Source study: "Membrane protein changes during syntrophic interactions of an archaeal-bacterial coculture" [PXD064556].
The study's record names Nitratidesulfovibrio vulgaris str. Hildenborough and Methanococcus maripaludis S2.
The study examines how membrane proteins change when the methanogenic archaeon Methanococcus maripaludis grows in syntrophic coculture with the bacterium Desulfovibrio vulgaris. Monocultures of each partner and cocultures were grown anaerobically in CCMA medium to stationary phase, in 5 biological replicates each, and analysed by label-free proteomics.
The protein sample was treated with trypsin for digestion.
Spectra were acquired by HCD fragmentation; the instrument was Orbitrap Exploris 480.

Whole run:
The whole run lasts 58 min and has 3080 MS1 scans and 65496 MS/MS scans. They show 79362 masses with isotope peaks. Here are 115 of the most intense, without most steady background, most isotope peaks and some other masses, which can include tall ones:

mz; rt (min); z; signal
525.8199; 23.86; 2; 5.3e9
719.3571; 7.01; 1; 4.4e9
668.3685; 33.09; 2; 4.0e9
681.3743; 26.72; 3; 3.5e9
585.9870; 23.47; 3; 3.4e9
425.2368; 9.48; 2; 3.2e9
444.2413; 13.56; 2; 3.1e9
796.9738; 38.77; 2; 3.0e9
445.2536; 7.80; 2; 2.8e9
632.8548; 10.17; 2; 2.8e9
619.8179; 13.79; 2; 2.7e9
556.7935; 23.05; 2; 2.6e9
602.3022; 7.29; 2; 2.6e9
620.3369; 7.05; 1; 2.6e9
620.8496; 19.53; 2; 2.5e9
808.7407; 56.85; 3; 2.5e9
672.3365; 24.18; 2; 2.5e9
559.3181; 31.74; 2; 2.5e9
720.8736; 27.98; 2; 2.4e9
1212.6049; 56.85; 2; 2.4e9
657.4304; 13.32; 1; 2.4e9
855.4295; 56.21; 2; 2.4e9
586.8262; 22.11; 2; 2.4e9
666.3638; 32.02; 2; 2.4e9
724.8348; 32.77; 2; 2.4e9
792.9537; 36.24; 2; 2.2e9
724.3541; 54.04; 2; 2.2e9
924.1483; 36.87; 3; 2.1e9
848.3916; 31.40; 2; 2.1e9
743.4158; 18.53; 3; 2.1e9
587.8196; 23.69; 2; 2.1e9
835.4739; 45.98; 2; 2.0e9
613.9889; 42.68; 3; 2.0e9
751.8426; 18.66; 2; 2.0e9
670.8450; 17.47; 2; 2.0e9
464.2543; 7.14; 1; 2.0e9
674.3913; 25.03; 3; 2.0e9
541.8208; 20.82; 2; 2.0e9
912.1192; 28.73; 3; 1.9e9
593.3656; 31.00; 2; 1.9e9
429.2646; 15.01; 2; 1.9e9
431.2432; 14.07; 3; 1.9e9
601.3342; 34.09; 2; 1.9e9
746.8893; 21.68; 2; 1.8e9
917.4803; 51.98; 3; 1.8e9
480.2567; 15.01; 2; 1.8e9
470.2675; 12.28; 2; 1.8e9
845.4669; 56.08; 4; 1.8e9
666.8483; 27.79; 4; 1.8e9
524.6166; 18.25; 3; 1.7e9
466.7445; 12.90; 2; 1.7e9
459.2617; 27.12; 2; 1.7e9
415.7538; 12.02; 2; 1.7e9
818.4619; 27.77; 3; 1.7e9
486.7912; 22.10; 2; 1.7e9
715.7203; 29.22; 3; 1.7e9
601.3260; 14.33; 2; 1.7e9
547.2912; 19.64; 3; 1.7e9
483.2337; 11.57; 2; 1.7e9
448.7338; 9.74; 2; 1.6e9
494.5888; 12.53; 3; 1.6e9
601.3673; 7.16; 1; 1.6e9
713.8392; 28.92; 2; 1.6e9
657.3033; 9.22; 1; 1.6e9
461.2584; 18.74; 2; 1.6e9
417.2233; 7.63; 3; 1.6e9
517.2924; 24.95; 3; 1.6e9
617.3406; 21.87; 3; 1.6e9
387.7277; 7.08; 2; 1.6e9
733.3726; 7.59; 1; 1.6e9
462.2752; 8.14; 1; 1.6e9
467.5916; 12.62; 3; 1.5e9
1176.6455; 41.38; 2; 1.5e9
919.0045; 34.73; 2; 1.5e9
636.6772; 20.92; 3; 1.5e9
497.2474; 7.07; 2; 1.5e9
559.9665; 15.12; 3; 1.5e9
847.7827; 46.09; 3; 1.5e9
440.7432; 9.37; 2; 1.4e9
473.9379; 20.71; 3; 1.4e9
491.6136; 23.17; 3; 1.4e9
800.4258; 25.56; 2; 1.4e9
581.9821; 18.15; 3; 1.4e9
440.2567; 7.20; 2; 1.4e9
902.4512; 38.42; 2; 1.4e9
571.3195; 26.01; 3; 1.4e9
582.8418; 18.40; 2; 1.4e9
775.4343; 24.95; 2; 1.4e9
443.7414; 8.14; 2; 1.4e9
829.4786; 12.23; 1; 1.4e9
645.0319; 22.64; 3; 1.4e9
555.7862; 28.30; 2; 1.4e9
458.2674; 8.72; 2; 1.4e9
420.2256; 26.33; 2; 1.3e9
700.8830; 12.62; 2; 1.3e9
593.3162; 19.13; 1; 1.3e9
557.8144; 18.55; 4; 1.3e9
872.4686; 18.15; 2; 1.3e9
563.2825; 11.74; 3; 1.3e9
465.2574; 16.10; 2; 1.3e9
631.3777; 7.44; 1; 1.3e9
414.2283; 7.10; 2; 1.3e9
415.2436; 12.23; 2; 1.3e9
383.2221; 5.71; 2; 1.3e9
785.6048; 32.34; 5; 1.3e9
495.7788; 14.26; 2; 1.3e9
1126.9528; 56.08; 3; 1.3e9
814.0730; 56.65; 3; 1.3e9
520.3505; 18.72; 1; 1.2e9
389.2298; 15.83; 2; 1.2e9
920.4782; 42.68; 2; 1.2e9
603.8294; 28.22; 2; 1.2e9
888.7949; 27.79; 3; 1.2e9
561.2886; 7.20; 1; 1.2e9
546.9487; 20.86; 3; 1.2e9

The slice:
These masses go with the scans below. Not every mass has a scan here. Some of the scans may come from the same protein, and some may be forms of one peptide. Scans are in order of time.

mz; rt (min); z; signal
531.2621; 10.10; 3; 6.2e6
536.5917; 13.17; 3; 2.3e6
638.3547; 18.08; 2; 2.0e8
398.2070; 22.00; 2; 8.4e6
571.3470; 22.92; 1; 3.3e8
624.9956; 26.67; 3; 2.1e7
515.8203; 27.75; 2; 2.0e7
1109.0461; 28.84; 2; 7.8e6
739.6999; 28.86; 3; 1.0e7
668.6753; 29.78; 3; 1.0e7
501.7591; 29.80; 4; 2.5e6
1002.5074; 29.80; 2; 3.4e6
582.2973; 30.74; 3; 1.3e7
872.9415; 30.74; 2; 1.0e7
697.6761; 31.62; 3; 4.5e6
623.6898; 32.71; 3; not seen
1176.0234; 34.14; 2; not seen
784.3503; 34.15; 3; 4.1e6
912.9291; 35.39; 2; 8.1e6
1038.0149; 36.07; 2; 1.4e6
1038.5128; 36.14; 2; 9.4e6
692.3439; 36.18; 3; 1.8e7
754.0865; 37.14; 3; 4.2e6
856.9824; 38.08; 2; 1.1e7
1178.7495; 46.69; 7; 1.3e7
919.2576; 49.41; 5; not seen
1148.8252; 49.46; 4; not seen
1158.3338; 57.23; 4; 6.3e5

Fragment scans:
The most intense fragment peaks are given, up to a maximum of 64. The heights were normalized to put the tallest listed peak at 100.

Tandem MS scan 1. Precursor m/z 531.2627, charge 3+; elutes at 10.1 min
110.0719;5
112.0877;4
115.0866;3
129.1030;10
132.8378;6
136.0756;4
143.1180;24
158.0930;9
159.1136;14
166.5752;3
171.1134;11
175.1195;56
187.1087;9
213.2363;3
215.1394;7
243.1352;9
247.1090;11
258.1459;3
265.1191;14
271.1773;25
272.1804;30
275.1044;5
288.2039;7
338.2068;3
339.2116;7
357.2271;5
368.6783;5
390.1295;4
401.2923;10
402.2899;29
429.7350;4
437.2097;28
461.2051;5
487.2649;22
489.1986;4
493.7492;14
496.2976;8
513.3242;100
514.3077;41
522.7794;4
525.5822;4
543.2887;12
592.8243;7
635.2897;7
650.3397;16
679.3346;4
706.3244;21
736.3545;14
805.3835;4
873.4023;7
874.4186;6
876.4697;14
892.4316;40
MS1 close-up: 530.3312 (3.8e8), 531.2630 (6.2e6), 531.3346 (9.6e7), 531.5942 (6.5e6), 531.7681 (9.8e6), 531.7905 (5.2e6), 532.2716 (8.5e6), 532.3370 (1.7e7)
Possible sequences:
#1 EYDVVIHGHTHER (high)
Source protein: Phosphoesterase (MMP0393, Q6M078)
Interpreted peaks:
110.0719,imm. H
112.0877,imm. R-NH3
136.0756,imm. Y
158.0930,y1-NH3+
175.1195,y1+
265.1191,a2+
275.1044,b2-H2O+
368.6783,y6++
390.1295,b3-H2O+
437.2097,y7++
489.1986,b4-H2O+
493.7492,y8++
525.5822,parent-NH3+++
543.2887,y9++
592.8243,y10++
650.3397,y11++
679.3346,y5+
736.3545,y6+
873.4023,y7+

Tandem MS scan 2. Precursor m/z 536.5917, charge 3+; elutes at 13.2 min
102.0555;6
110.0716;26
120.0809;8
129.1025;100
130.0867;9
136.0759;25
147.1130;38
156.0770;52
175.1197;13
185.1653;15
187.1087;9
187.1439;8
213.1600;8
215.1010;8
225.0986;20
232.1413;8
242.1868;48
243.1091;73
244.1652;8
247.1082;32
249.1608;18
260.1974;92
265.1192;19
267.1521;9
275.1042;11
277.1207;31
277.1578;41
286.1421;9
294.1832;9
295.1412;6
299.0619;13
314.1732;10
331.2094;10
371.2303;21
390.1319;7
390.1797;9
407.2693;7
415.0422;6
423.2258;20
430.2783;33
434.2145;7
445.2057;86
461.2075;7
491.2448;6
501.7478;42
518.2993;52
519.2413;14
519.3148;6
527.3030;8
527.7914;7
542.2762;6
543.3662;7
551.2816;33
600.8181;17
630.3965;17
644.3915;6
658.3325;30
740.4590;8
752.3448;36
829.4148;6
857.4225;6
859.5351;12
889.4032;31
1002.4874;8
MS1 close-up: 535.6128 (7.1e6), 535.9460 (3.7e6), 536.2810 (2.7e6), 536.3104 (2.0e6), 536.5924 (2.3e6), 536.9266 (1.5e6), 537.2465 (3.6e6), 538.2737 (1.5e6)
Against scan 1, this peptide measures about 15.99 Da heavier. Shared peaks include scan 1's y1+. Moved by the same mass, divided by the ion's charge: that scan's y6+ to 752.3448, y7+ to 889.4032, y7++ to 445.2057, y8++ to 501.7478, y9++ to 551.2816.
Possible sequences:
#1 EYDVVIHGH(+15.99)THER (medium)
#2 EYDVVIHGHTH(+15.99)ER (very low)
Source protein: Phosphoesterase (MMP0393, Q6M078), if the peptide is right
Interpreted peaks (best match):
102.0555,a1+
110.0716,imm. H
136.0759,imm. Y
175.1197,y1+
265.1192,a2+
275.1042,b2-H2O+
314.1732,internal-DVV
390.1319,b3-H2O+
445.2057,y7++
501.7478,y8++
551.2816,y9++
600.8181,y10++
658.3325,y11++
752.3448,y6+
889.4032,y7+
1002.4874,y8+

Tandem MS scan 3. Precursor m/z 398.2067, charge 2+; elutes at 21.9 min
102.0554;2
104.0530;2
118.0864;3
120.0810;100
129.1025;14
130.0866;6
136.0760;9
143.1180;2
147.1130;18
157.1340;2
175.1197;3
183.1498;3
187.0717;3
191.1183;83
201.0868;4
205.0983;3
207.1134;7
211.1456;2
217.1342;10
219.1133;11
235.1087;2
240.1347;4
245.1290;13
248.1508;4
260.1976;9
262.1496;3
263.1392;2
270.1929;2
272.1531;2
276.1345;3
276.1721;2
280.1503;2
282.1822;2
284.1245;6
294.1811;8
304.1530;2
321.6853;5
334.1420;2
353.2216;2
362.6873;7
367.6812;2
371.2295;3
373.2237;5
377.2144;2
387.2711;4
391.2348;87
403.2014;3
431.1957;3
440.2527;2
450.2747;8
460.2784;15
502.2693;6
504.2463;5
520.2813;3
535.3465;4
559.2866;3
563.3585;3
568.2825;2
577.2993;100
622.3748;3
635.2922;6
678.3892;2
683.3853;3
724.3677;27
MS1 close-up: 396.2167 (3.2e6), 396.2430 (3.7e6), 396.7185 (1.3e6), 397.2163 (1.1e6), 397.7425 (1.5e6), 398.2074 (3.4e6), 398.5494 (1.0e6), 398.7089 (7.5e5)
Possible sequences:
#1 AFGEPFK (high)
Source protein: Uracil phosphoribosyltransferase (upp, Q6LZE9)
Interpreted peaks:
102.0554,imm. E
120.0810,imm. F
129.1025,y1-H2O+
130.0866,y1-NH3+
147.1130,y1+
187.0717,internal-GE
191.1183,a2+
205.0983,internal-FG
217.1342,internal-PF-CO
219.1133,b2+
245.1290,internal-PF
276.1345,b3+
276.1721,y2-H2O+
280.1503,y5-H2O++
284.1245,internal-GEP
294.1811,y2+
334.1420,internal-FGE
362.6873,y6++
373.2237,y3-H2O+
391.2348,y3+
431.1957,internal-FGEP
502.2693,y4-H2O+
520.2813,y4+
559.2866,y5-H2O+
577.2993,y5+
724.3677,y6+

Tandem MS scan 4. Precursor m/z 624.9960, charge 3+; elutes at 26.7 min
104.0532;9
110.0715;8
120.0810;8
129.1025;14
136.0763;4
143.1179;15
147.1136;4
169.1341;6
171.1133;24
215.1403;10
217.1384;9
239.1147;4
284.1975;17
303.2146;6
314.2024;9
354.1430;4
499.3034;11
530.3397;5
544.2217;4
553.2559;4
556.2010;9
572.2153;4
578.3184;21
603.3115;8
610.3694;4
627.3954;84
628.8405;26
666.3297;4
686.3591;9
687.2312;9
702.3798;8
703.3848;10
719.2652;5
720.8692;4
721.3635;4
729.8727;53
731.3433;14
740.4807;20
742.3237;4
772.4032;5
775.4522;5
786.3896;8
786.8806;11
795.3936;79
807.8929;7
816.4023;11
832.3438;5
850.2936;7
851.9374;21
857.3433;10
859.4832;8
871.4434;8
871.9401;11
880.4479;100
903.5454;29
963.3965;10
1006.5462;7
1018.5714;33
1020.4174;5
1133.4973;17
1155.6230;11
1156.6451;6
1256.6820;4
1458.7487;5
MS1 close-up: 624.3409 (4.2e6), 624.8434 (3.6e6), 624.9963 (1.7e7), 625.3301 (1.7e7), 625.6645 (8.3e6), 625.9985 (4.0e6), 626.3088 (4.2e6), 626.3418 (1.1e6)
Possible sequences:
#1 IGIMSDTHDYLPNIRK (high)
Source protein: Phosphoesterase (MMP0393, Q6M078)
Interpreted peaks:
104.0532,imm. M
110.0715,imm. H
129.1025,y1-H2O+
136.0763,imm. Y
143.1179,a2+
147.1136,y1+
171.1133,b2+
239.1147,internal-TH
284.1975,b3+
303.2146,y2+
314.2024,y5++
354.1430,internal-DTH
530.3397,y4+
578.3184,y9++
610.3694,y5-NH3+
627.3954,y5+
628.8405,y10++
686.3591,y11++
720.8692,y12-H2O++
721.3635,y12-NH3++
729.8727,y12++
740.4807,y6+
786.3896,y13-H2O++
786.8806,y13-NH3++
795.3936,y13++
851.9374,y14++
871.4434,y15-H2O++
871.9401,y15-NH3++
880.4479,y15++
903.5454,y7+
1018.5714,y8+
1133.4973,b10+
1155.6230,y9+
1256.6820,y10+
1458.7487,y12+

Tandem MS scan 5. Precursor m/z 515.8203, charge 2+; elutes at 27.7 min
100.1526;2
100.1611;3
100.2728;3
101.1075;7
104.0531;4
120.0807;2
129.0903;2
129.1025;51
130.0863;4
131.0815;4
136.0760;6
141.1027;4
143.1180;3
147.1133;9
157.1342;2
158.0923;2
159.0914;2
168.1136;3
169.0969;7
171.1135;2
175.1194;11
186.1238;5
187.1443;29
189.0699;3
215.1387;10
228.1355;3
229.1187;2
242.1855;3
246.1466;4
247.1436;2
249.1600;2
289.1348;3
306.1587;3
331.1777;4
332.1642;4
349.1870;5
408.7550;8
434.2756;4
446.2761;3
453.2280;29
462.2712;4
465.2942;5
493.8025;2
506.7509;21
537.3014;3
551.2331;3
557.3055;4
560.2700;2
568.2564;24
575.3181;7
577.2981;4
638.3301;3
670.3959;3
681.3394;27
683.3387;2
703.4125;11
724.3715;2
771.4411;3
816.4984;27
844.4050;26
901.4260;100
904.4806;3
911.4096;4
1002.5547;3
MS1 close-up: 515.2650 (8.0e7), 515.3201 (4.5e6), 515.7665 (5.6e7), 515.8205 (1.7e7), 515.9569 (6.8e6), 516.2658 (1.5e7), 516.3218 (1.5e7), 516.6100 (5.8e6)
Possible sequences:
#1 TLLKEWLK (high)
Source protein: Phosphoesterase (MMP0393, Q6M078)
Interpreted peaks:
101.1075,imm. K
129.1025,y1-H2O+
130.0863,y1-NH3+
147.1133,y1+
159.0914,imm. W
187.1443,a2+
215.1387,b2+
242.1855,y2-H2O+
408.7550,y6++
446.2761,y3+
465.2942,y7++
557.3055,y4-H2O+
575.3181,y4+
703.4125,y5+
771.4411,b6+
816.4984,y6+

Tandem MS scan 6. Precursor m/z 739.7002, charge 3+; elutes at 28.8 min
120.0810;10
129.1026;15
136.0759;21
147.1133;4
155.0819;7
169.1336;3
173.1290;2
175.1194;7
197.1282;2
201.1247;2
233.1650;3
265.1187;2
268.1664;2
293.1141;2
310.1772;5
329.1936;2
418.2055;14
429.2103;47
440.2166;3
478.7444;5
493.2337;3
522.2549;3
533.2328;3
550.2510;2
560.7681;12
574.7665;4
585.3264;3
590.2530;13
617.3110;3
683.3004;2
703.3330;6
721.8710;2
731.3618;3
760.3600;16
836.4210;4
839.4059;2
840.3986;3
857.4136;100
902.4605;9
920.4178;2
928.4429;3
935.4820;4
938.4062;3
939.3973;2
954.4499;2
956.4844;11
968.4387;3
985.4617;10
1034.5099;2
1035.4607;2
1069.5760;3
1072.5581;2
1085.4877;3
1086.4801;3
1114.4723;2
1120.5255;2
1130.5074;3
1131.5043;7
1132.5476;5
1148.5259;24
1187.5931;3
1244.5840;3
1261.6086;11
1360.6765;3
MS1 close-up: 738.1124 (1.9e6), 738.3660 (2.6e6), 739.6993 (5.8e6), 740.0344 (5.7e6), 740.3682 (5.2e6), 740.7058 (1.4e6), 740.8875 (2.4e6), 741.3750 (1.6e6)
Possible sequences:
#1 IDDKLNNDGYIVPGLGDAGDR (high)
Source protein: Uracil phosphoribosyltransferase (upp, Q6LZE9)
Interpreted peaks:
136.0759,imm. Y
155.0819,internal-PG
169.1336,internal-VP-CO
175.1194,y1+
197.1282,internal-VP
201.1247,a2+
268.1664,internal-PGL
418.2055,y4+
429.2103,y9++
440.2166,internal-PGLGD
478.7444,y10++
493.2337,b9++
533.2328,y5+
574.7665,b10++
585.3264,b5+
590.2530,y6+
703.3330,y7+
760.3600,y8+
839.4059,y9-H2O+
857.4136,y9+
928.4429,b8+
956.4844,y10+
968.4387,b9-NH3+
985.4617,b9+
1069.5760,y11+
1120.5255,a10+
1130.5074,b10-H2O+
1131.5043,b10-NH3+
1148.5259,b10+
1244.5840,b11-NH3+
1261.6086,b11+
1360.6765,b12+

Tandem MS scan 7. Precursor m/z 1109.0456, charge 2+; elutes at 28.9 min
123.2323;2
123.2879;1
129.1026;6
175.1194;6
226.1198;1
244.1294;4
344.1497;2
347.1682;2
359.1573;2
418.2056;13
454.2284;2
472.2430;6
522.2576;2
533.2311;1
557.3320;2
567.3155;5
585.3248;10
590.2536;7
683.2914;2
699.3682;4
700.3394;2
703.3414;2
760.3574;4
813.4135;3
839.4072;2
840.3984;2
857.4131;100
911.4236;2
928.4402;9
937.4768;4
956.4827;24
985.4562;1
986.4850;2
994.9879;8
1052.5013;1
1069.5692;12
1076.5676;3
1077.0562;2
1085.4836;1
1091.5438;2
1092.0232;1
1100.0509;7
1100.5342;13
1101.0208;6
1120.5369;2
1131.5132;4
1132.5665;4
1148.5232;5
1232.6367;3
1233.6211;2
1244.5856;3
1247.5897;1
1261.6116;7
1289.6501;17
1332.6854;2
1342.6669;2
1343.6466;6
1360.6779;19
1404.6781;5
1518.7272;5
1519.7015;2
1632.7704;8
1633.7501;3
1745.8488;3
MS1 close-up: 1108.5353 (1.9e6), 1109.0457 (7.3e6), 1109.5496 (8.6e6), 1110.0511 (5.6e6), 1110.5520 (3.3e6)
The same neutral mass as scan 6, in a different charge state and at about the same time. The peaks in common include that scan's y4+, y5+, y6+, y7+, y8+, y9+, y10+ and y11+.
Possible sequences:
#1 IDDKLNNDGYIVPGLGDAGDR (high)
Source protein: Uracil phosphoribosyltransferase (upp, Q6LZE9)
Interpreted peaks:
175.1194,y1+
244.1294,internal-DK
344.1497,b3+
347.1682,y3+
359.1573,internal-DDK
418.2056,y4+
454.2284,b4-H2O+
472.2430,b4+
533.2311,y5+
557.3320,a5+
567.3155,b5-H2O+
585.3248,b5+
590.2536,y6+
699.3682,b6+
703.3414,y7+
760.3574,y8+
813.4135,b7+
839.4072,y9-H2O+
857.4131,y9+
928.4402,b8+
937.4768,y18++
956.4827,y10+
985.4562,b9+
986.4850,y19-NH3++
994.9879,y19++
1052.5013,y20++
1069.5692,y11+
1100.0509,parent-H2O++
1100.5342,parent-NH3++
1120.5369,a10+
1148.5232,b10+
1232.6367,y12+
1233.6211,a11+
1244.5856,b11-NH3+
1261.6116,b11+
1289.6501,y13+
1332.6854,a12+
1342.6669,b12-H2O+
1343.6466,b12-NH3+
1360.6779,b12+
1404.6781,y14+
1518.7272,y15+
1632.7704,y16+
1745.8488,y17+

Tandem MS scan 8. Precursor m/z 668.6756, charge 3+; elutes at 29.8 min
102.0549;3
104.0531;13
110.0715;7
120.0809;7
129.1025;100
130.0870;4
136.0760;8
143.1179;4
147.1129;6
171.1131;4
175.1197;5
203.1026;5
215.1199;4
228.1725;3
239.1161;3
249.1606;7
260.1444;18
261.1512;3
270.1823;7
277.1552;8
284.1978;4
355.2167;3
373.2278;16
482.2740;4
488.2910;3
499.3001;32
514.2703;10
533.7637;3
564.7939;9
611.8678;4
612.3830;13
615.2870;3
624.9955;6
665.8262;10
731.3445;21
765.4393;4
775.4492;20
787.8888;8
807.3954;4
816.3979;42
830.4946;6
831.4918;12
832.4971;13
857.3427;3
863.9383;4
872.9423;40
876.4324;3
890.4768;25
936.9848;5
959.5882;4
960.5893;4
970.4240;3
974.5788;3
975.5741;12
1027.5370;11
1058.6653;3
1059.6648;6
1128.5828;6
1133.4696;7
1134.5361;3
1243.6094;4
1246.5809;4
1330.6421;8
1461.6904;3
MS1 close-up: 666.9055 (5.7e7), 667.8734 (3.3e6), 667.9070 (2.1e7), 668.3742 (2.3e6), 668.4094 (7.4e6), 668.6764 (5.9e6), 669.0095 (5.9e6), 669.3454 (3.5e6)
Possible sequences:
#1 MKIGIMSDTHDYLPNIR (high)
Source protein: Phosphoesterase (MMP0393, Q6M078)
Interpreted peaks:
104.0531,imm. M
110.0715,imm. H
136.0760,imm. Y
143.1179,internal-IG-CO
171.1131,internal-IG
175.1197,y1+
239.1161,internal-TH
249.1606,internal-YL-CO
260.1444,b2+
277.1552,internal-YL
284.1978,internal-IGI
355.2167,b3-H2O+
373.2278,b3+
482.2740,y4-NH3+
499.3001,y4+
514.2703,y8++
564.7939,y9++
612.3830,y5+
615.2870,b11++
624.9955,y16+++
665.8262,y11++
731.3445,y12++
775.4492,y6+
787.8888,y13++
807.3954,y14-H2O++
816.3979,y14++
863.9383,y15-H2O++
872.9423,y15++
876.4324,b8+
890.4768,y7+
936.9848,y16++
1027.5370,y8+
1128.5828,y9+
1243.6094,y10+
1330.6421,y11+
1461.6904,y12+

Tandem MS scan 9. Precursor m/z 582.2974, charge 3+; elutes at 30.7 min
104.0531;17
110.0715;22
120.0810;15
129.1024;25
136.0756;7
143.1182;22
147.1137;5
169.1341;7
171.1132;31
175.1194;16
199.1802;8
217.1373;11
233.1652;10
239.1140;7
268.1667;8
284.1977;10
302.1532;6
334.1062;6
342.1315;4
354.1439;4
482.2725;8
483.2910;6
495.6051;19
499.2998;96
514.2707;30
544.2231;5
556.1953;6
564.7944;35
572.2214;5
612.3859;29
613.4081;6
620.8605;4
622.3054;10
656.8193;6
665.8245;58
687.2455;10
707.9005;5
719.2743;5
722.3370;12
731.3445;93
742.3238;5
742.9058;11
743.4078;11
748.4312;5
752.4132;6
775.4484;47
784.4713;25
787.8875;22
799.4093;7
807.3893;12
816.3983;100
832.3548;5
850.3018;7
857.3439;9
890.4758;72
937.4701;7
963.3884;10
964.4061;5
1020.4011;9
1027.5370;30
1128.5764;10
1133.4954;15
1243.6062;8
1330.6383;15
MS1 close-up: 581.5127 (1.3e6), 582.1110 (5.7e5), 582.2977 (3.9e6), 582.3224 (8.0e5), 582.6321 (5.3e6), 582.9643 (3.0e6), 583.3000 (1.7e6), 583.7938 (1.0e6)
Relative to scan 4, the neutral mass is about 128.10 Da lighter. Shared peaks include scan 4's b2+, b3+ and b10+. Shifted by that mass: that scan's y2+ to 175.1194 (y1+ here), y5+ to 499.2998 (y4+ here), y6+ to 612.3859 (y5+ here), y7+ to 775.4484 (y6+ here), y8+ to 890.4758 (y7+ here).
Possible sequences:
#1 IGIMSDTHDYLPNIR (high)
Source protein: Phosphoesterase (MMP0393, Q6M078)
Interpreted peaks:
104.0531,imm. M
110.0715,imm. H
136.0756,imm. Y
143.1182,a2+
171.1132,b2+
175.1194,y1+
239.1140,internal-TH
284.1977,b3+
302.1532,internal-GIM
334.1062,internal-MSD
354.1439,internal-DTH
482.2725,y4-NH3+
499.2998,y4+
514.2707,y8++
564.7944,y9++
612.3859,y5+
622.3054,y10++
656.8193,y11-H2O++
665.8245,y11++
722.3370,y12-H2O++
731.3445,y12++
775.4484,y6+
787.8875,y13++
807.3893,y14-H2O++
816.3983,y14++
890.4758,y7+
1027.5370,y8+
1128.5764,y9+
1133.4954,b10+
1243.6062,y10+
1330.6383,y11+

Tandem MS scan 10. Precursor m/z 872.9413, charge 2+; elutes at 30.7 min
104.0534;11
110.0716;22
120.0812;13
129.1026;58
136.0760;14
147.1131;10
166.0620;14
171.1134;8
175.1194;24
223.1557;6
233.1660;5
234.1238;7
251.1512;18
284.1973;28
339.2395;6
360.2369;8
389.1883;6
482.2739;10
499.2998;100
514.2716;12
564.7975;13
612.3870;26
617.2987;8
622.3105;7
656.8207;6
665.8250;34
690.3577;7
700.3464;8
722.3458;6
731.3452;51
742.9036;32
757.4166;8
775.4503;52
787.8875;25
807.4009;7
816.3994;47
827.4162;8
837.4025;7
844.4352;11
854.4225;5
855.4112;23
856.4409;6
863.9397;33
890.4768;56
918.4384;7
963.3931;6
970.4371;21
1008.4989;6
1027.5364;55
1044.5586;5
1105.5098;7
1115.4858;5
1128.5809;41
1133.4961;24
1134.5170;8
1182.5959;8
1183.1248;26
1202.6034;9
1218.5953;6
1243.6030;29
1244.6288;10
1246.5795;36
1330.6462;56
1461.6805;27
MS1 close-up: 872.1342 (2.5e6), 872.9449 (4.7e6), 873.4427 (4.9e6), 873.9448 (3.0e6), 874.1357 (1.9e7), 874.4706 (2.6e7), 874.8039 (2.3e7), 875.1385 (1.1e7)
The same neutral mass as scan 9, at another charge and at about the same time. Recurring here: that scan's y9++, y10+, y10++, y11+, y11++, y12++, y13++ and y14++.
Possible sequences:
#1 IGIMSDTHDYLPNIR (high)
Source protein: Phosphoesterase (MMP0393, Q6M078)
Interpreted peaks:
104.0534,imm. M
110.0716,imm. H
136.0760,imm. Y
171.1134,b2+
175.1194,y1+
284.1973,b3+
389.1883,internal-GIMS
482.2739,y4-NH3+
499.2998,y4+
514.2716,y8++
564.7975,y9++
612.3870,y5+
617.2987,b6+
622.3105,y10++
656.8207,y11-H2O++
665.8250,y11++
722.3458,y12-H2O++
731.3452,y12++
775.4503,y6+
787.8875,y13++
807.4009,y14-H2O++
816.3994,y14++
827.4162,a8+
837.4025,b8-H2O+
855.4112,b8+
863.9397,parent-H2O++
890.4768,y7+
970.4371,b9+
1027.5364,y8+
1105.5098,a10+
1115.4858,b10-H2O+
1128.5809,y9+
1133.4961,b10+
1243.6030,y10+
1246.5795,b11+
1330.6462,y11+
1461.6805,y12+

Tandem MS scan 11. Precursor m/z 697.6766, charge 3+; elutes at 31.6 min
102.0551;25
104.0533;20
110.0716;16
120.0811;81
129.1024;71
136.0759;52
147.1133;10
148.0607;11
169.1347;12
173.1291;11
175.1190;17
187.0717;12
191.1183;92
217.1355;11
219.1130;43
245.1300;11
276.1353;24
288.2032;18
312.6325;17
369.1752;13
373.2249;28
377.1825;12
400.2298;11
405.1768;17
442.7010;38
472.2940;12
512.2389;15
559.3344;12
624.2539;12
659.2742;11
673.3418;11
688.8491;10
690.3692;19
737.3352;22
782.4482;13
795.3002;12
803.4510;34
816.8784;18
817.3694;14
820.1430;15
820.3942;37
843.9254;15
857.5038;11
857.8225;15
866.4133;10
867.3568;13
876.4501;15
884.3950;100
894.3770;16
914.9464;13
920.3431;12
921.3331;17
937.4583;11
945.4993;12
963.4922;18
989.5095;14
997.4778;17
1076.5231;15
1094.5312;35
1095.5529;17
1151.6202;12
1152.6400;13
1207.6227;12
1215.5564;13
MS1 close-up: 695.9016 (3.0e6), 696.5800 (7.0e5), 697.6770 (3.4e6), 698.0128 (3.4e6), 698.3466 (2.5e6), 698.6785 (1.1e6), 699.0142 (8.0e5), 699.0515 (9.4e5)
Possible sequences:
#1 AFGEPFKVSMLPQM(+15.99)HNLE (high)
Source protein: Uracil phosphoribosyltransferase (upp, Q6LZE9)
Interpreted peaks:
102.0551,imm. E
104.0533,imm. M
110.0716,imm. H
120.0811,imm. F
148.0607,y1+
187.0717,internal-GE
191.1183,a2+
217.1355,internal-PF-CO
219.1130,b2+
245.1300,internal-PF
276.1353,b3+
373.2249,internal-PFK
377.1825,a4+
405.1768,b4+
442.7010,y7++
472.2940,internal-PFKV
512.2389,y4+
624.2539,internal-PQM(+15.99)HN
659.2742,y5+
690.3692,internal-PFKVSM
737.3352,internal-PQM(+15.99)HNL
820.3942,y7-CH4SO+
843.9254,y14++
867.3568,y7-NH3+
876.4501,b8+
884.3950,y7+
945.4993,b9-H2O+
963.4922,b9+
997.4778,y8+
1076.5231,b10-H2O+
1094.5312,b10+
1207.6227,b11+
1215.5564,y10+

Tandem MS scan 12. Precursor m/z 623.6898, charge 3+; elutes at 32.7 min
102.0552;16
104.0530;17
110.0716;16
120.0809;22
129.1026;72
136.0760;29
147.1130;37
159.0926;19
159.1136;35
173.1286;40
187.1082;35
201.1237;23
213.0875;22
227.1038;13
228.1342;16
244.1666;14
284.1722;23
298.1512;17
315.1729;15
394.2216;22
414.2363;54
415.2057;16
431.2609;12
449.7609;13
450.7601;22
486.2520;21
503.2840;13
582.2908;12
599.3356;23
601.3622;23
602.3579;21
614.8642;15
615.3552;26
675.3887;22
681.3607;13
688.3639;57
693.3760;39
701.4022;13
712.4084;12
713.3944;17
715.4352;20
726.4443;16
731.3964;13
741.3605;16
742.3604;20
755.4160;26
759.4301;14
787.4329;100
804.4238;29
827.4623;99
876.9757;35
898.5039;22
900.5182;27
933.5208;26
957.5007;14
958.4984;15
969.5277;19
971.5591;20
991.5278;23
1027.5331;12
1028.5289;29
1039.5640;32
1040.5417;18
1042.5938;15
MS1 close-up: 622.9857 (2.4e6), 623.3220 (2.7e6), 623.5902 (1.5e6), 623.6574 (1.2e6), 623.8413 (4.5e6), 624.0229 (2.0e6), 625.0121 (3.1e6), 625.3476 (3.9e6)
Possible sequences:
#1 RMMIVGVLAAPEGINAVK (high)
Source protein: Uracil phosphoribosyltransferase (upp, Q6LZE9)
Interpreted peaks:
102.0552,imm. E
104.0530,imm. M
129.1026,y1-H2O+
147.1130,y1+
159.1136,y3++
394.2216,b7++
414.2363,y8++
431.2609,y4+
449.7609,y9++
450.7601,b8++
582.2908,internal-PEGINA
601.3622,y6+
688.3639,b6+
712.4084,y7-H2O+
713.3944,y7-NH3+
787.4329,b7+
827.4623,y8+
898.5039,y9+
900.5182,b8+
969.5277,y10+
971.5591,b9+
1042.5938,b10+
Probably mixed in: WKEPEAVAEDILAMHK (3+, m/z 622.99): y2+ 284.1722, y4+ 486.2520, y5+ 599.3356, b6+ 741.3605, y9+ 1027.5331

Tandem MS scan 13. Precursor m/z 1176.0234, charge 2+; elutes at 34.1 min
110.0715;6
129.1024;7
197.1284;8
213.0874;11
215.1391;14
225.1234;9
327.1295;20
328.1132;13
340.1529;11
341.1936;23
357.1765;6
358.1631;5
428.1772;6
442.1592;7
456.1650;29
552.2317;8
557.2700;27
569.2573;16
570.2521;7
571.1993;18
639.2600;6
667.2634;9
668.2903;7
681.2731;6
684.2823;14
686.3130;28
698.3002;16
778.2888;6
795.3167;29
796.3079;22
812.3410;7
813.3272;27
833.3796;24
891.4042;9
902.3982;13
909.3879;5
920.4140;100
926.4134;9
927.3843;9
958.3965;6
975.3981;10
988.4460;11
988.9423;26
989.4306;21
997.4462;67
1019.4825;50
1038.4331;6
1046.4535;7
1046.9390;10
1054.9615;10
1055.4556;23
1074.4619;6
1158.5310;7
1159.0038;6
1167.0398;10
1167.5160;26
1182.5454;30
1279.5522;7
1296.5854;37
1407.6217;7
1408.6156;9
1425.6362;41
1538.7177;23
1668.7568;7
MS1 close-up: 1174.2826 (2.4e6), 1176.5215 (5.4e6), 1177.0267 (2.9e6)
Possible sequences:
#1 EIDPDNELENYVSFETDGHK (high)
Source protein: Phosphoesterase (MMP0393, Q6M078)
Interpreted peaks:
110.0715,imm. H
129.1024,y1-H2O+
213.0874,internal-DP
215.1391,a2+
225.1234,b2-H2O+
327.1295,internal-PDN
328.1132,internal-DPD
340.1529,b3-H2O+
341.1936,y3+
357.1765,internal-NEL
358.1631,b3+
442.1592,internal-DPDN
552.2317,b5-H2O+
557.2700,y5+
569.2573,internal-PDNEL
667.2634,b6-NH3+
684.2823,b6+
686.3130,y6+
698.3002,internal-PDNELE
795.3167,b7-H2O+
796.3079,b7-NH3+
813.3272,b7+
833.3796,y7+
891.4042,y15++
902.3982,y8-H2O+
909.3879,b8-NH3+
920.4140,y8+
926.4134,b8+
988.4460,y17-H2O++
988.9423,y17-H2O++ M+1
997.4462,y17++
1019.4825,y9+
1038.4331,b9-NH3+
1046.4535,y18-NH3++
1054.9615,y18++
1055.4556,b9+
1167.5160,parent-NH3++
1182.5454,y10+
1279.5522,y11-NH3+
1296.5854,y11+
1407.6217,y12-H2O+
1408.6156,y12-NH3+
1425.6362,y12+
1538.7177,y13+

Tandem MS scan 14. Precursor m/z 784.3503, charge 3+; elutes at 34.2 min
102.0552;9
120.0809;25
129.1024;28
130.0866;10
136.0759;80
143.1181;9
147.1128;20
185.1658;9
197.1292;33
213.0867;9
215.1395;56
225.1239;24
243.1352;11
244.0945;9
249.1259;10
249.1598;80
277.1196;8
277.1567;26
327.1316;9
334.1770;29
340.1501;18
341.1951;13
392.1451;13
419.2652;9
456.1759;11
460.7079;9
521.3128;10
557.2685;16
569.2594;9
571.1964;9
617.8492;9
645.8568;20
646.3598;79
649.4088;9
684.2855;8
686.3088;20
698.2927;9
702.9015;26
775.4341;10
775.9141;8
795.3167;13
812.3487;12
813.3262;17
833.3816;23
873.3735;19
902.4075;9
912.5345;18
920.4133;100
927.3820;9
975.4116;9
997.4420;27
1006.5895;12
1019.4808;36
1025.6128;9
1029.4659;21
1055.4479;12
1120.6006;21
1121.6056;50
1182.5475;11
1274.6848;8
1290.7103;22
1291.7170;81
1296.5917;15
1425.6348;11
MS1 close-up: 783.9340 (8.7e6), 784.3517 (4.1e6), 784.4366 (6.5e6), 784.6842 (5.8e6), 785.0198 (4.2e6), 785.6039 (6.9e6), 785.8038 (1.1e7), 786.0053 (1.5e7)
Same neutral mass as scan 13, in a different charge state and at about the same time. Shared peaks include scan 13's y6+, y7+, y8+, y9+, y10+, y11+, y12+ and y17++.
Possible sequences:
#1 EIDPDNELENYVSFETDGHK (high)
Source protein: Phosphoesterase (MMP0393, Q6M078)
Interpreted peaks:
102.0552,a1+
120.0809,imm. F
129.1024,y1-H2O+
130.0866,y1-NH3+
136.0759,imm. Y
147.1128,y1+
213.0867,internal-DP
215.1395,a2+
225.1239,b2-H2O+
243.1352,b2+
244.0945,internal-NE
249.1259,internal-FE-CO
277.1196,internal-FE
327.1316,internal-PDN
340.1501,b3-H2O+
341.1951,y3+
456.1759,internal-PDNE
460.7079,y8++
557.2685,y5+
569.2594,internal-PDNEL
684.2855,b6+
686.3088,y6+
795.3167,b7-H2O+
813.3262,b7+
833.3816,y7+
902.4075,y8-H2O+
920.4133,y8+
997.4420,y17++
1019.4808,y9+
1055.4479,b9+
1182.5475,y10+
1296.5917,y11+
1425.6348,y12+
Probably mixed in: YIGIDENIKNFLK (2+, m/z 783.93): b2+ 277.1567, b3+ 334.1770, y4+ 521.3128, y5+ 649.4088, y9+ 1120.6006, y11+ 1290.7103

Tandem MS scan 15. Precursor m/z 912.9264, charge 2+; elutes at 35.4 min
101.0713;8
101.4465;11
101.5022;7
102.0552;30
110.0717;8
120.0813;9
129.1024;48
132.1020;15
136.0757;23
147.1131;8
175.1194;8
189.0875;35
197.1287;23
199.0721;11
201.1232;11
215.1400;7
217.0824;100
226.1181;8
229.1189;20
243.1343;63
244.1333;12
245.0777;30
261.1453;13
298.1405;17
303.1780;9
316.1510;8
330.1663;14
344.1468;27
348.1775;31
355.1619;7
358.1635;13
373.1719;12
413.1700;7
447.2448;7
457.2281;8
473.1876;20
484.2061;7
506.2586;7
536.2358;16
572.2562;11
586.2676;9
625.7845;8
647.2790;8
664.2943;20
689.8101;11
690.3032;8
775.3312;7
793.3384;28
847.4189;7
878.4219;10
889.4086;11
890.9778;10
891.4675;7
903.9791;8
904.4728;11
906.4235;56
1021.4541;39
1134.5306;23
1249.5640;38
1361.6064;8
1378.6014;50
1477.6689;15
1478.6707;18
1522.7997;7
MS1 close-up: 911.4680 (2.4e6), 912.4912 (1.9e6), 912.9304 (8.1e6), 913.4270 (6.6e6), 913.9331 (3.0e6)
Possible sequences:
#1 DKEYQEIDLDEVSEI (high)
Source protein: Phosphoesterase (MMP0393, Q6M078)
Interpreted peaks:
101.0713,imm. Q
102.0552,imm. E
132.1020,y1+
136.0757,imm. Y
189.0875,internal-SE-CO
199.0721,internal-SE-H2O
201.1232,internal-ID-CO
217.0824,internal-SE
226.1181,b2-H2O+
229.1189,internal-ID
243.1343,y2-H2O+
244.1333,b2+
245.0777,internal-DE
261.1453,y2+
298.1405,internal-EVS-H2O
316.1510,internal-EVS
330.1663,y3-H2O+
344.1468,internal-DLD
348.1775,y3+
355.1619,b3-H2O+
358.1635,internal-EID
373.1719,b3+
447.2448,y4+
457.2281,internal-IDLD
473.1876,internal-DLDE
536.2358,b4+
664.2943,b5+
689.8101,b11++
775.3312,b6-H2O+
793.3384,b6+
878.4219,a7+
906.4235,b7+
1021.4541,b8+
1134.5306,b9+
1249.5640,b10+
1378.6014,b11+
1477.6689,b12+
1478.6707,b12+ M+1

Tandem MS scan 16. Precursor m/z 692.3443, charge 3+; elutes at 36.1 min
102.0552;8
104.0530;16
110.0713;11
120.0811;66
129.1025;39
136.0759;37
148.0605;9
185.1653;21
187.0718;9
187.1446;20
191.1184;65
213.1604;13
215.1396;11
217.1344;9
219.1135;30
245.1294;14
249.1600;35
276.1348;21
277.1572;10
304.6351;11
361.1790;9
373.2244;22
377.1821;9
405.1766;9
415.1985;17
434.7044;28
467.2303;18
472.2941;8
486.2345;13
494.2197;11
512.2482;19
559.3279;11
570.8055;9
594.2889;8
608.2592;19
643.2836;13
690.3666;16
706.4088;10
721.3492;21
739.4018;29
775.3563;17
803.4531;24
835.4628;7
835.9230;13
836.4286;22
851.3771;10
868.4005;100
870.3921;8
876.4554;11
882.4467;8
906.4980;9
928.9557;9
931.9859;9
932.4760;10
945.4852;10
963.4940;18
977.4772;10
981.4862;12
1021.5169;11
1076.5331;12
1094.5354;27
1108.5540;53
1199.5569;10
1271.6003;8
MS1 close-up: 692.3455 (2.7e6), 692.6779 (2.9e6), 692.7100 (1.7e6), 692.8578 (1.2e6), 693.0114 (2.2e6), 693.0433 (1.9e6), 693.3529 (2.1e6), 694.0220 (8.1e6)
Against scan 11, the neutral mass is about 16.00 Da lighter. Shared peaks include that scan's b2+, b3+, b4+, b8+, b9+, b10+, y1+ and y4+. Shifted by that mass, divided by the ion's charge: scan 11's y5+ to 643.2836, y7+ to 868.4005, y7++ to 434.7044, y8+ to 981.4862, y10+ to 1199.5569.
Possible sequences:
#1 AFGEPFKVSMLPQMHNLE (high)
Source protein: Uracil phosphoribosyltransferase (upp, Q6LZE9)
Interpreted peaks:
102.0552,imm. E
104.0530,imm. M
110.0713,imm. H
120.0811,imm. F
148.0605,y1+
187.0718,internal-GE
191.1184,a2+
217.1344,internal-PF-CO
219.1135,b2+
245.1294,internal-PF
276.1348,b3+
373.2244,internal-PFK
377.1821,a4+
405.1766,b4+
434.7044,y7++
472.2941,internal-PFKV
494.2197,internal-PQMH
512.2482,y4+
559.3279,internal-PFKVS
608.2592,internal-PQMHN
643.2836,y5+
690.3666,internal-PFKVSM
721.3492,internal-PQMHNL
835.9230,y14++
836.4286,y14++ M+1
851.3771,y7-NH3+
868.4005,y7+
876.4554,b8+
928.9557,y16++
945.4852,b9-H2O+
963.4940,b9+
981.4862,y8+
1076.5331,b10-H2O+
1094.5354,b10+
1199.5569,y10+
Probably mixed in: LYSDAEIEGFLK (2+, m/z 692.86): b2+ 277.1572, y7+ 835.4628, y8+ 906.4980, y9+ 1021.5169, y10+ 1108.5540

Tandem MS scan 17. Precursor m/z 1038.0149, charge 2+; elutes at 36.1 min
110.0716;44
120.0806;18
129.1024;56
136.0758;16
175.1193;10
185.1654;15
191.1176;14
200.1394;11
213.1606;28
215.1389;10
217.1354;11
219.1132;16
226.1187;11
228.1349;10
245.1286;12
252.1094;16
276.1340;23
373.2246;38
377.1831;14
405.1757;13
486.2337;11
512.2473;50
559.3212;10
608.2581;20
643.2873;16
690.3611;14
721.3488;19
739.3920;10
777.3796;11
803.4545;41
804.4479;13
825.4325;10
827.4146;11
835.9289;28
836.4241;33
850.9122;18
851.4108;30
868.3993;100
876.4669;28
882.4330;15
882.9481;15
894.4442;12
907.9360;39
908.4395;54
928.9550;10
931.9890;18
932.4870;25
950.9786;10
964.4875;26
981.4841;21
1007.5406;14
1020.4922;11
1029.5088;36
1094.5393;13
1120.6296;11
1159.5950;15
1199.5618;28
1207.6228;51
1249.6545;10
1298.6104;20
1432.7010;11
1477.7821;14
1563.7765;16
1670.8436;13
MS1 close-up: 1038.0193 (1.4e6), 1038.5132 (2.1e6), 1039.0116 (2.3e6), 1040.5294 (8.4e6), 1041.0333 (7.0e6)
The same neutral mass as scan 16, in a different charge state and at about the same time. Recurring here: scan 16's b10+, y4+, y5+, y7+, y8+, y10+, y14++ and y16++.
Possible sequences:
#1 AFGEPFKVSMLPQMHNLE (high)
Source protein: Uracil phosphoribosyltransferase (upp, Q6LZE9)
Interpreted peaks:
110.0716,imm. H
120.0806,imm. F
191.1176,a2+
200.1394,internal-NL-CO
217.1354,internal-PF-CO
219.1132,b2+
226.1187,internal-PQ
228.1349,internal-NL
245.1286,internal-PF
252.1094,internal-HN
276.1340,b3+
373.2246,internal-PFK
377.1831,a4+
405.1757,b4+
512.2473,y4+
559.3212,internal-PFKVS
608.2581,internal-PQMHN
643.2873,y5+
690.3611,internal-PFKVSM
721.3488,internal-PQMHNL
777.3796,b7+
827.4146,y14-NH3++
835.9289,y14++
836.4241,y14++ M+1
850.9122,b15++
851.4108,b15++ M+1
868.3993,y7+
876.4669,b8+
907.9360,b16++
908.4395,b16++ M+1
928.9550,y16++
964.4875,b17++
981.4841,y8+
1029.5088,parent-NH3++
1094.5393,b10+
1199.5618,y10+
1207.6228,b11+
1298.6104,y11+
1563.7765,b14+
1670.8436,y14+

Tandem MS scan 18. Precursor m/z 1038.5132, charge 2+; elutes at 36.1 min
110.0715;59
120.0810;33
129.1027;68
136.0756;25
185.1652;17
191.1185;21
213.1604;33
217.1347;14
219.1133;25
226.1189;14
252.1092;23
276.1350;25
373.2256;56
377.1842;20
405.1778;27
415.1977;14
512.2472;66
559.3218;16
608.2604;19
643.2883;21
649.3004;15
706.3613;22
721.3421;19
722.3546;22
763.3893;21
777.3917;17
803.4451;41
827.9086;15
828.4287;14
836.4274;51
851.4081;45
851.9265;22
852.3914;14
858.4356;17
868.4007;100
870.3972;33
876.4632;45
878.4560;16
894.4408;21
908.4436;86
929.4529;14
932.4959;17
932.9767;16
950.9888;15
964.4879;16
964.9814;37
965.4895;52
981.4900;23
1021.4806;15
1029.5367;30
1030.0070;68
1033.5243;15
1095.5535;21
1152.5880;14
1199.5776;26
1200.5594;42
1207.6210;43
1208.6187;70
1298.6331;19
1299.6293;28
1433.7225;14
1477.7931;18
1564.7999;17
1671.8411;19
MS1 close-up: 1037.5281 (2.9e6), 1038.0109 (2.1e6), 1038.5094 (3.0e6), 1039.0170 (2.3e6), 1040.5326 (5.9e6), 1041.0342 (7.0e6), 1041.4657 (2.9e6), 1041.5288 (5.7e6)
Relative to scan 17, this peptide measures about 1.00 Da heavier. Shared peaks include scan 17's b2+, b3+, b4+, b7+, b8+, b11+, y4+ and y5+. Shifted by that mass, divided by the ion's charge: that scan's b15++ to 851.4081, b16++ to 908.4436, b17++ to 964.9814, y10+ to 1200.5594, y11+ to 1299.6293.
Possible sequences:
#1 AFGEPFKVSMLPQ(+0.98)MHNLE (fairly high)
#2 AFGEPFKVSMLPQMHNLE picked at isotope +1 (very low)
Source protein: Uracil phosphoribosyltransferase (upp, Q6LZE9)
Interpreted peaks (best match):
110.0715,imm. H
120.0810,imm. F
191.1185,a2+
219.1133,b2+
252.1092,internal-HN
276.1350,b3+
373.2256,internal-PFK
377.1842,a4+
405.1778,b4+
512.2472,y4+
559.3218,internal-PFKVS
643.2883,y5+
649.3004,b6+
777.3917,b7+
827.9086,y14-NH3++
836.4274,y14++
851.4081,b15++
876.4632,b8+
908.4436,b16++
929.4529,y16++
964.9814,b17++
965.4895,b17++ M+1
1030.0070,parent-NH3++
1200.5594,y10+
1207.6210,b11+
1299.6293,y11+
1433.7225,b13+
1671.8411,y14+

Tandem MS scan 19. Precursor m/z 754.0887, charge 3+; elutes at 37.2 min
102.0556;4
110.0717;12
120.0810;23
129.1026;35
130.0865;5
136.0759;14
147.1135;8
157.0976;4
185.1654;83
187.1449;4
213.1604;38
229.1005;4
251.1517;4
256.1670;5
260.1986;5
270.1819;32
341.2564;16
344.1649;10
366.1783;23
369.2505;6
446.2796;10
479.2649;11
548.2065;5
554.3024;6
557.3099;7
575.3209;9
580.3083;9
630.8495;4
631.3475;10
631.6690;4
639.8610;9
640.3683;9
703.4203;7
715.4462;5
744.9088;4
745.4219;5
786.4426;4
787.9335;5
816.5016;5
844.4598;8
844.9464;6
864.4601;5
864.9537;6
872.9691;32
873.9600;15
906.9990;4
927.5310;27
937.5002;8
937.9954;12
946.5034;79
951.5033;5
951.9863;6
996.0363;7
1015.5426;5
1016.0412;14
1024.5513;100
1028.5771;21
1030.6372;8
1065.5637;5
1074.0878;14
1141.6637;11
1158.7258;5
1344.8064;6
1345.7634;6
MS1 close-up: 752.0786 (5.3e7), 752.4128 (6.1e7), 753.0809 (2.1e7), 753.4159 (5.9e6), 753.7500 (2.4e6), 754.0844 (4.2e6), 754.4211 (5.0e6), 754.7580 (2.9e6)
Against scan 5, this peptide measures about 1229.62 Da heavier. Shared peaks include that scan's y1+, y3+, y4+, y5+ and y6+.
Possible sequences:
#1 IVGVFGNNDGEKTLLKEWLK (high)
Source protein: Phosphoesterase (MMP0393, Q6M078)
Interpreted peaks:
102.0556,imm. E
120.0810,imm. F
129.1026,y1-H2O+
130.0865,y1-NH3+
147.1135,y1+
157.0976,internal-VG
185.1654,a2+
213.1604,b2+
256.1670,internal-VGV
260.1986,y2+
270.1819,b3+
341.2564,a4+
369.2505,b4+
446.2796,y3+
557.3099,y4-H2O+
575.3209,y4+
703.4203,y5+
816.5016,y6+
844.4598,y14++
864.4601,y15-NH3++
872.9691,y15++
937.5002,y16-H2O++
937.9954,y16-NH3++
946.5034,y16++
996.0363,y17++
1015.5426,y18-H2O++
1016.0412,y18-NH3++
1024.5513,y18++
1030.6372,y8+
1065.5637,y19-NH3++
1074.0878,y19++
1158.7258,y9+
1344.8064,y11+

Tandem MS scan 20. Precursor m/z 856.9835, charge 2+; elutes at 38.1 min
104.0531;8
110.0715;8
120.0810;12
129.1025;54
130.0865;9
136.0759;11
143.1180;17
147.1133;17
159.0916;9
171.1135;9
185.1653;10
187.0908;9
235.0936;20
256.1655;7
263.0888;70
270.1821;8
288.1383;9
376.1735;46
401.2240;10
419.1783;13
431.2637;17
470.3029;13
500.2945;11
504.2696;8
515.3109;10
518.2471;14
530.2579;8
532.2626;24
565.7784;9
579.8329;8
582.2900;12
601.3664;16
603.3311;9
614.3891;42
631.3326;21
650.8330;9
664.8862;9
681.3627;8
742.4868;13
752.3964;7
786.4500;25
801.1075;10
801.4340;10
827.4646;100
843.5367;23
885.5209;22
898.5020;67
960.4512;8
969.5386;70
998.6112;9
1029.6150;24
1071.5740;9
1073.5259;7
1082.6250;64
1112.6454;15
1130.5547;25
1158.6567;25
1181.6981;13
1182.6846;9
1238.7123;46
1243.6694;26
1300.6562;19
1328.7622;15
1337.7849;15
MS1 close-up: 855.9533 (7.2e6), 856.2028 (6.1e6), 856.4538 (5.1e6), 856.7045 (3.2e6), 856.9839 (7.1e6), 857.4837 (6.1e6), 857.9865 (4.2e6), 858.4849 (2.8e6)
Against scan 12, the neutral mass is about 156.10 Da lighter. Recurring here: scan 12's y1+, y4+, y6+, y8+, y9+ and y10+. Moved by the same mass: that scan's b6+ to 532.2626 (b5+ here), b7+ to 631.3326 (b6+ here).
Possible sequences:
#1 MMIVGVLAAPEGINAVK (high)
Source protein: Uracil phosphoribosyltransferase (upp, Q6LZE9)
Interpreted peaks:
104.0531,imm. M
129.1025,y1-H2O+
130.0865,y1-NH3+
143.1180,internal-GI-CO
147.1133,y1+
171.1135,internal-GI
235.0936,a2+
256.1655,internal-VGV
263.0888,b2+
270.1821,internal-IVG
376.1735,b3+
401.2240,internal-MIVG
431.2637,y4+
504.2696,a5+
532.2626,b5+
582.2900,internal-PEGINA
601.3664,y6+
631.3326,b6+
827.4646,y8+
898.5020,y9+
969.5386,y10+
1082.6250,y11+
1181.6981,y12+
1238.7123,y13+
1337.7849,y14+

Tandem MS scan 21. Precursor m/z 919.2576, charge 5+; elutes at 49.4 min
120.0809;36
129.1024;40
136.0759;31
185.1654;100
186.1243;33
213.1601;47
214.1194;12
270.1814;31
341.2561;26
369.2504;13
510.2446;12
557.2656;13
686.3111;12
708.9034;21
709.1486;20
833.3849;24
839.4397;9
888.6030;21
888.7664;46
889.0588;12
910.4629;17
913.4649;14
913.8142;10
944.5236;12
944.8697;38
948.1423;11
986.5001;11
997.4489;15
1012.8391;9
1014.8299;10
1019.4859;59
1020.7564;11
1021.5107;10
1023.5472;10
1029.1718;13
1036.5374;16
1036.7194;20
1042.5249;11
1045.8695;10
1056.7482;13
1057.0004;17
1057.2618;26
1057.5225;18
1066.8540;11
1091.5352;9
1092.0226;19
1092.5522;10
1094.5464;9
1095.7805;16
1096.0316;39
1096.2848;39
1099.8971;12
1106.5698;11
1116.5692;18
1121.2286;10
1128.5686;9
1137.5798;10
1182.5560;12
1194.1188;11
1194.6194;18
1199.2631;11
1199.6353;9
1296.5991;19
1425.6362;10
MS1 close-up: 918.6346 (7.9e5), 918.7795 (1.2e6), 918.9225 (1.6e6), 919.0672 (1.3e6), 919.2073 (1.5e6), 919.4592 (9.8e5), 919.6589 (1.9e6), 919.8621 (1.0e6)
Compared with scan 13, this peptide measures about 2241.22 Da heavier. Shared peaks include that scan's y5+, y6+, y7+, y9+, y10+, y11+, y12+ and y17++.
Possible sequences:
#1 IVGVFGNNDGEKTLLKEWLKEIDPDNELENYVSFETDGHK (fairly high)
Source protein: Phosphoesterase (MMP0393, Q6M078)
Interpreted peaks:
120.0809,imm. F
129.1024,y1-H2O+
136.0759,imm. Y
185.1654,a2+
213.1601,b2+
270.1814,b3+
341.2561,a4+
369.2504,b4+
510.2446,y9++
557.2656,y5+
686.3111,y6+
833.3849,y7+
997.4489,y17++
1019.4859,y9+
1137.5798,b30+++
1182.5560,y10+
1296.5991,y11+
1425.6362,y12+

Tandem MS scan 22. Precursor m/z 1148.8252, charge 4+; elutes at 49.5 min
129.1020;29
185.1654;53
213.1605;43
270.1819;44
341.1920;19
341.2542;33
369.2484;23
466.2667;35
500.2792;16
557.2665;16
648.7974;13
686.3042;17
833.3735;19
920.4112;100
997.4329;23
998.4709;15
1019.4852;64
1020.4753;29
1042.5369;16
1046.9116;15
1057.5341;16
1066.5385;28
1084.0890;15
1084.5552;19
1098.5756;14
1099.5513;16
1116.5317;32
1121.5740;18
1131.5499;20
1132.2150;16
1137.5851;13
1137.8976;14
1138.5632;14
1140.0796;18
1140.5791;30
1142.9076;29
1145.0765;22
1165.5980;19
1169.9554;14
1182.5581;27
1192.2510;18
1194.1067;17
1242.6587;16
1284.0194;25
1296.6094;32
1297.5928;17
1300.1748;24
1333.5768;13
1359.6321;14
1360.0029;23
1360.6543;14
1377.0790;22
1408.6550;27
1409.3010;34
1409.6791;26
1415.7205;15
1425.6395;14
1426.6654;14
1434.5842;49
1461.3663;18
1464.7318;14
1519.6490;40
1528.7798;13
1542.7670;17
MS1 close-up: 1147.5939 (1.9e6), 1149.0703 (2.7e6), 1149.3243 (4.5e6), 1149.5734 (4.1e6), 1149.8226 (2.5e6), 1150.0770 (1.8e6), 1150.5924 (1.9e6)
Same neutral mass as scan 21, in a different charge state and at about the same time. Shared peaks include scan 21's y5+, y6+, y7+, y9+, y10+, y11+, y12+ and y17++.
Possible sequences:
#1 IVGVFGNNDGEKTLLKEWLKEIDPDNELENYVSFETDGHK (fairly high)
Source protein: Phosphoesterase (MMP0393, Q6M078)
Interpreted peaks:
129.1020,y1-H2O+
185.1654,a2+
213.1605,b2+
270.1819,b3+
341.1920,y3+
341.2542,a4+
369.2484,b4+
557.2665,y5+
648.7974,y11++
686.3042,y6+
833.3735,y7+
920.4112,y8+
997.4329,y17++
1019.4852,y9+
1099.5513,b29+++
1121.5740,y28+++
1137.5851,b30+++
1182.5581,y10+
1242.6587,b22++
1296.6094,y11+
1300.1748,b23++
1359.6321,y35+++
1408.6550,y36+++
1425.6395,y12+

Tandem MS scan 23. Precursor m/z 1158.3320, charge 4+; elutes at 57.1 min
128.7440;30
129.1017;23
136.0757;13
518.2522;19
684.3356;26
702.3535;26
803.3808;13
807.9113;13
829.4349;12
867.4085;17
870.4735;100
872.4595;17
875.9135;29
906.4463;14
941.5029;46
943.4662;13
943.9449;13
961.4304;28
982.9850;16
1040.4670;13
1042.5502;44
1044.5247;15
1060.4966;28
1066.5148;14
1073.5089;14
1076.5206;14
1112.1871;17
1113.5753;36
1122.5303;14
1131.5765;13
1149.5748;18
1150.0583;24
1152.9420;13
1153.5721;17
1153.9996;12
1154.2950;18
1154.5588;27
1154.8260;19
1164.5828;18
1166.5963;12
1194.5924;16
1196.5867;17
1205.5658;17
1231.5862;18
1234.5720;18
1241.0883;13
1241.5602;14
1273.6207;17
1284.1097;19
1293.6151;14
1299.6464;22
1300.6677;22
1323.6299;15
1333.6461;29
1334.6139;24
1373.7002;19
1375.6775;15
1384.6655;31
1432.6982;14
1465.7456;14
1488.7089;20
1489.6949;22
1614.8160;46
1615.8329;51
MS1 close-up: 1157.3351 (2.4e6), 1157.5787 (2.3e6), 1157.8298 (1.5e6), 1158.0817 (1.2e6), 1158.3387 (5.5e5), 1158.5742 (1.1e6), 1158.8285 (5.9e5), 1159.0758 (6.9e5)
Possible sequences: no reliable match

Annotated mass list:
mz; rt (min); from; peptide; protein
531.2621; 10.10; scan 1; EYDVVIHGHTHER; Phosphoesterase (Q6M078)
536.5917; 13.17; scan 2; EYDVVIHGH(+15.99)THER (uncertain); Phosphoesterase (Q6M078), if the peptide is right
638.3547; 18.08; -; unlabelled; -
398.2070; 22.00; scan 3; AFGEPFK; upp
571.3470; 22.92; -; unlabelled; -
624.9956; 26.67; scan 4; IGIMSDTHDYLPNIRK; Phosphoesterase (Q6M078)
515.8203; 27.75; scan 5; TLLKEWLK; Phosphoesterase (Q6M078)
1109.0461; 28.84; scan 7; IDDKLNNDGYIVPGLGDAGDR; upp
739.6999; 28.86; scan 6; IDDKLNNDGYIVPGLGDAGDR; upp
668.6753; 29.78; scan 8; MKIGIMSDTHDYLPNIR; Phosphoesterase (Q6M078)
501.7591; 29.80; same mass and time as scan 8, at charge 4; MKIGIMSDTHDYLPNIR; Phosphoesterase (Q6M078)
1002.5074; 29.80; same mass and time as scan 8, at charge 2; MKIGIMSDTHDYLPNIR; Phosphoesterase (Q6M078)
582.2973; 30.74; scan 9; IGIMSDTHDYLPNIR; Phosphoesterase (Q6M078)
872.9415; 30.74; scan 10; IGIMSDTHDYLPNIR; Phosphoesterase (Q6M078)
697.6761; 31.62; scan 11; AFGEPFKVSMLPQM(+15.99)HNLE; upp
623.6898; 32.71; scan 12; RMMIVGVLAAPEGINAVK; upp
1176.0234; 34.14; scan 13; EIDPDNELENYVSFETDGHK; Phosphoesterase (Q6M078)
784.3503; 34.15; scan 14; EIDPDNELENYVSFETDGHK; Phosphoesterase (Q6M078)
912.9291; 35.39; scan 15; DKEYQEIDLDEVSEI; Phosphoesterase (Q6M078)
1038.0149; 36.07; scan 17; AFGEPFKVSMLPQMHNLE; upp
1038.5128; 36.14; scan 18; AFGEPFKVSMLPQ(+0.98)MHNLE; upp
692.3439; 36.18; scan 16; AFGEPFKVSMLPQMHNLE; upp
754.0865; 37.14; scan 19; IVGVFGNNDGEKTLLKEWLK; Phosphoesterase (Q6M078)
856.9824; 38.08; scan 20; MMIVGVLAAPEGINAVK; upp
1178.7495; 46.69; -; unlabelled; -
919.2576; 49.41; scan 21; IVGVFGNNDGEKTLLKEWLKEIDPDNELENYVSFETDGHK; Phosphoesterase (Q6M078)
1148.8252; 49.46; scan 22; IVGVFGNNDGEKTLLKEWLKEIDPDNELENYVSFETDGHK; Phosphoesterase (Q6M078)
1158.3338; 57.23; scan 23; unlabelled; -

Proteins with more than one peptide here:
- Scans 1, 4, 5, 8, 9, 10, 13, 14, 15, 19, 21 and 22: 9 peptides of Phosphoesterase (MMP0393, Q6M078). These scans cover residues 1-18, 53-92, 112-124 and 157-171 of its 171 residues. Scan 2 may belong here too.
- Scans 3, 6, 7, 11, 12, 16, 17, 18 and 20: 5 peptides of Uracil phosphoribosyltransferase (upp, Q6LZE9). These scans cover residues 163-180 and 193-231 of its 231 residues.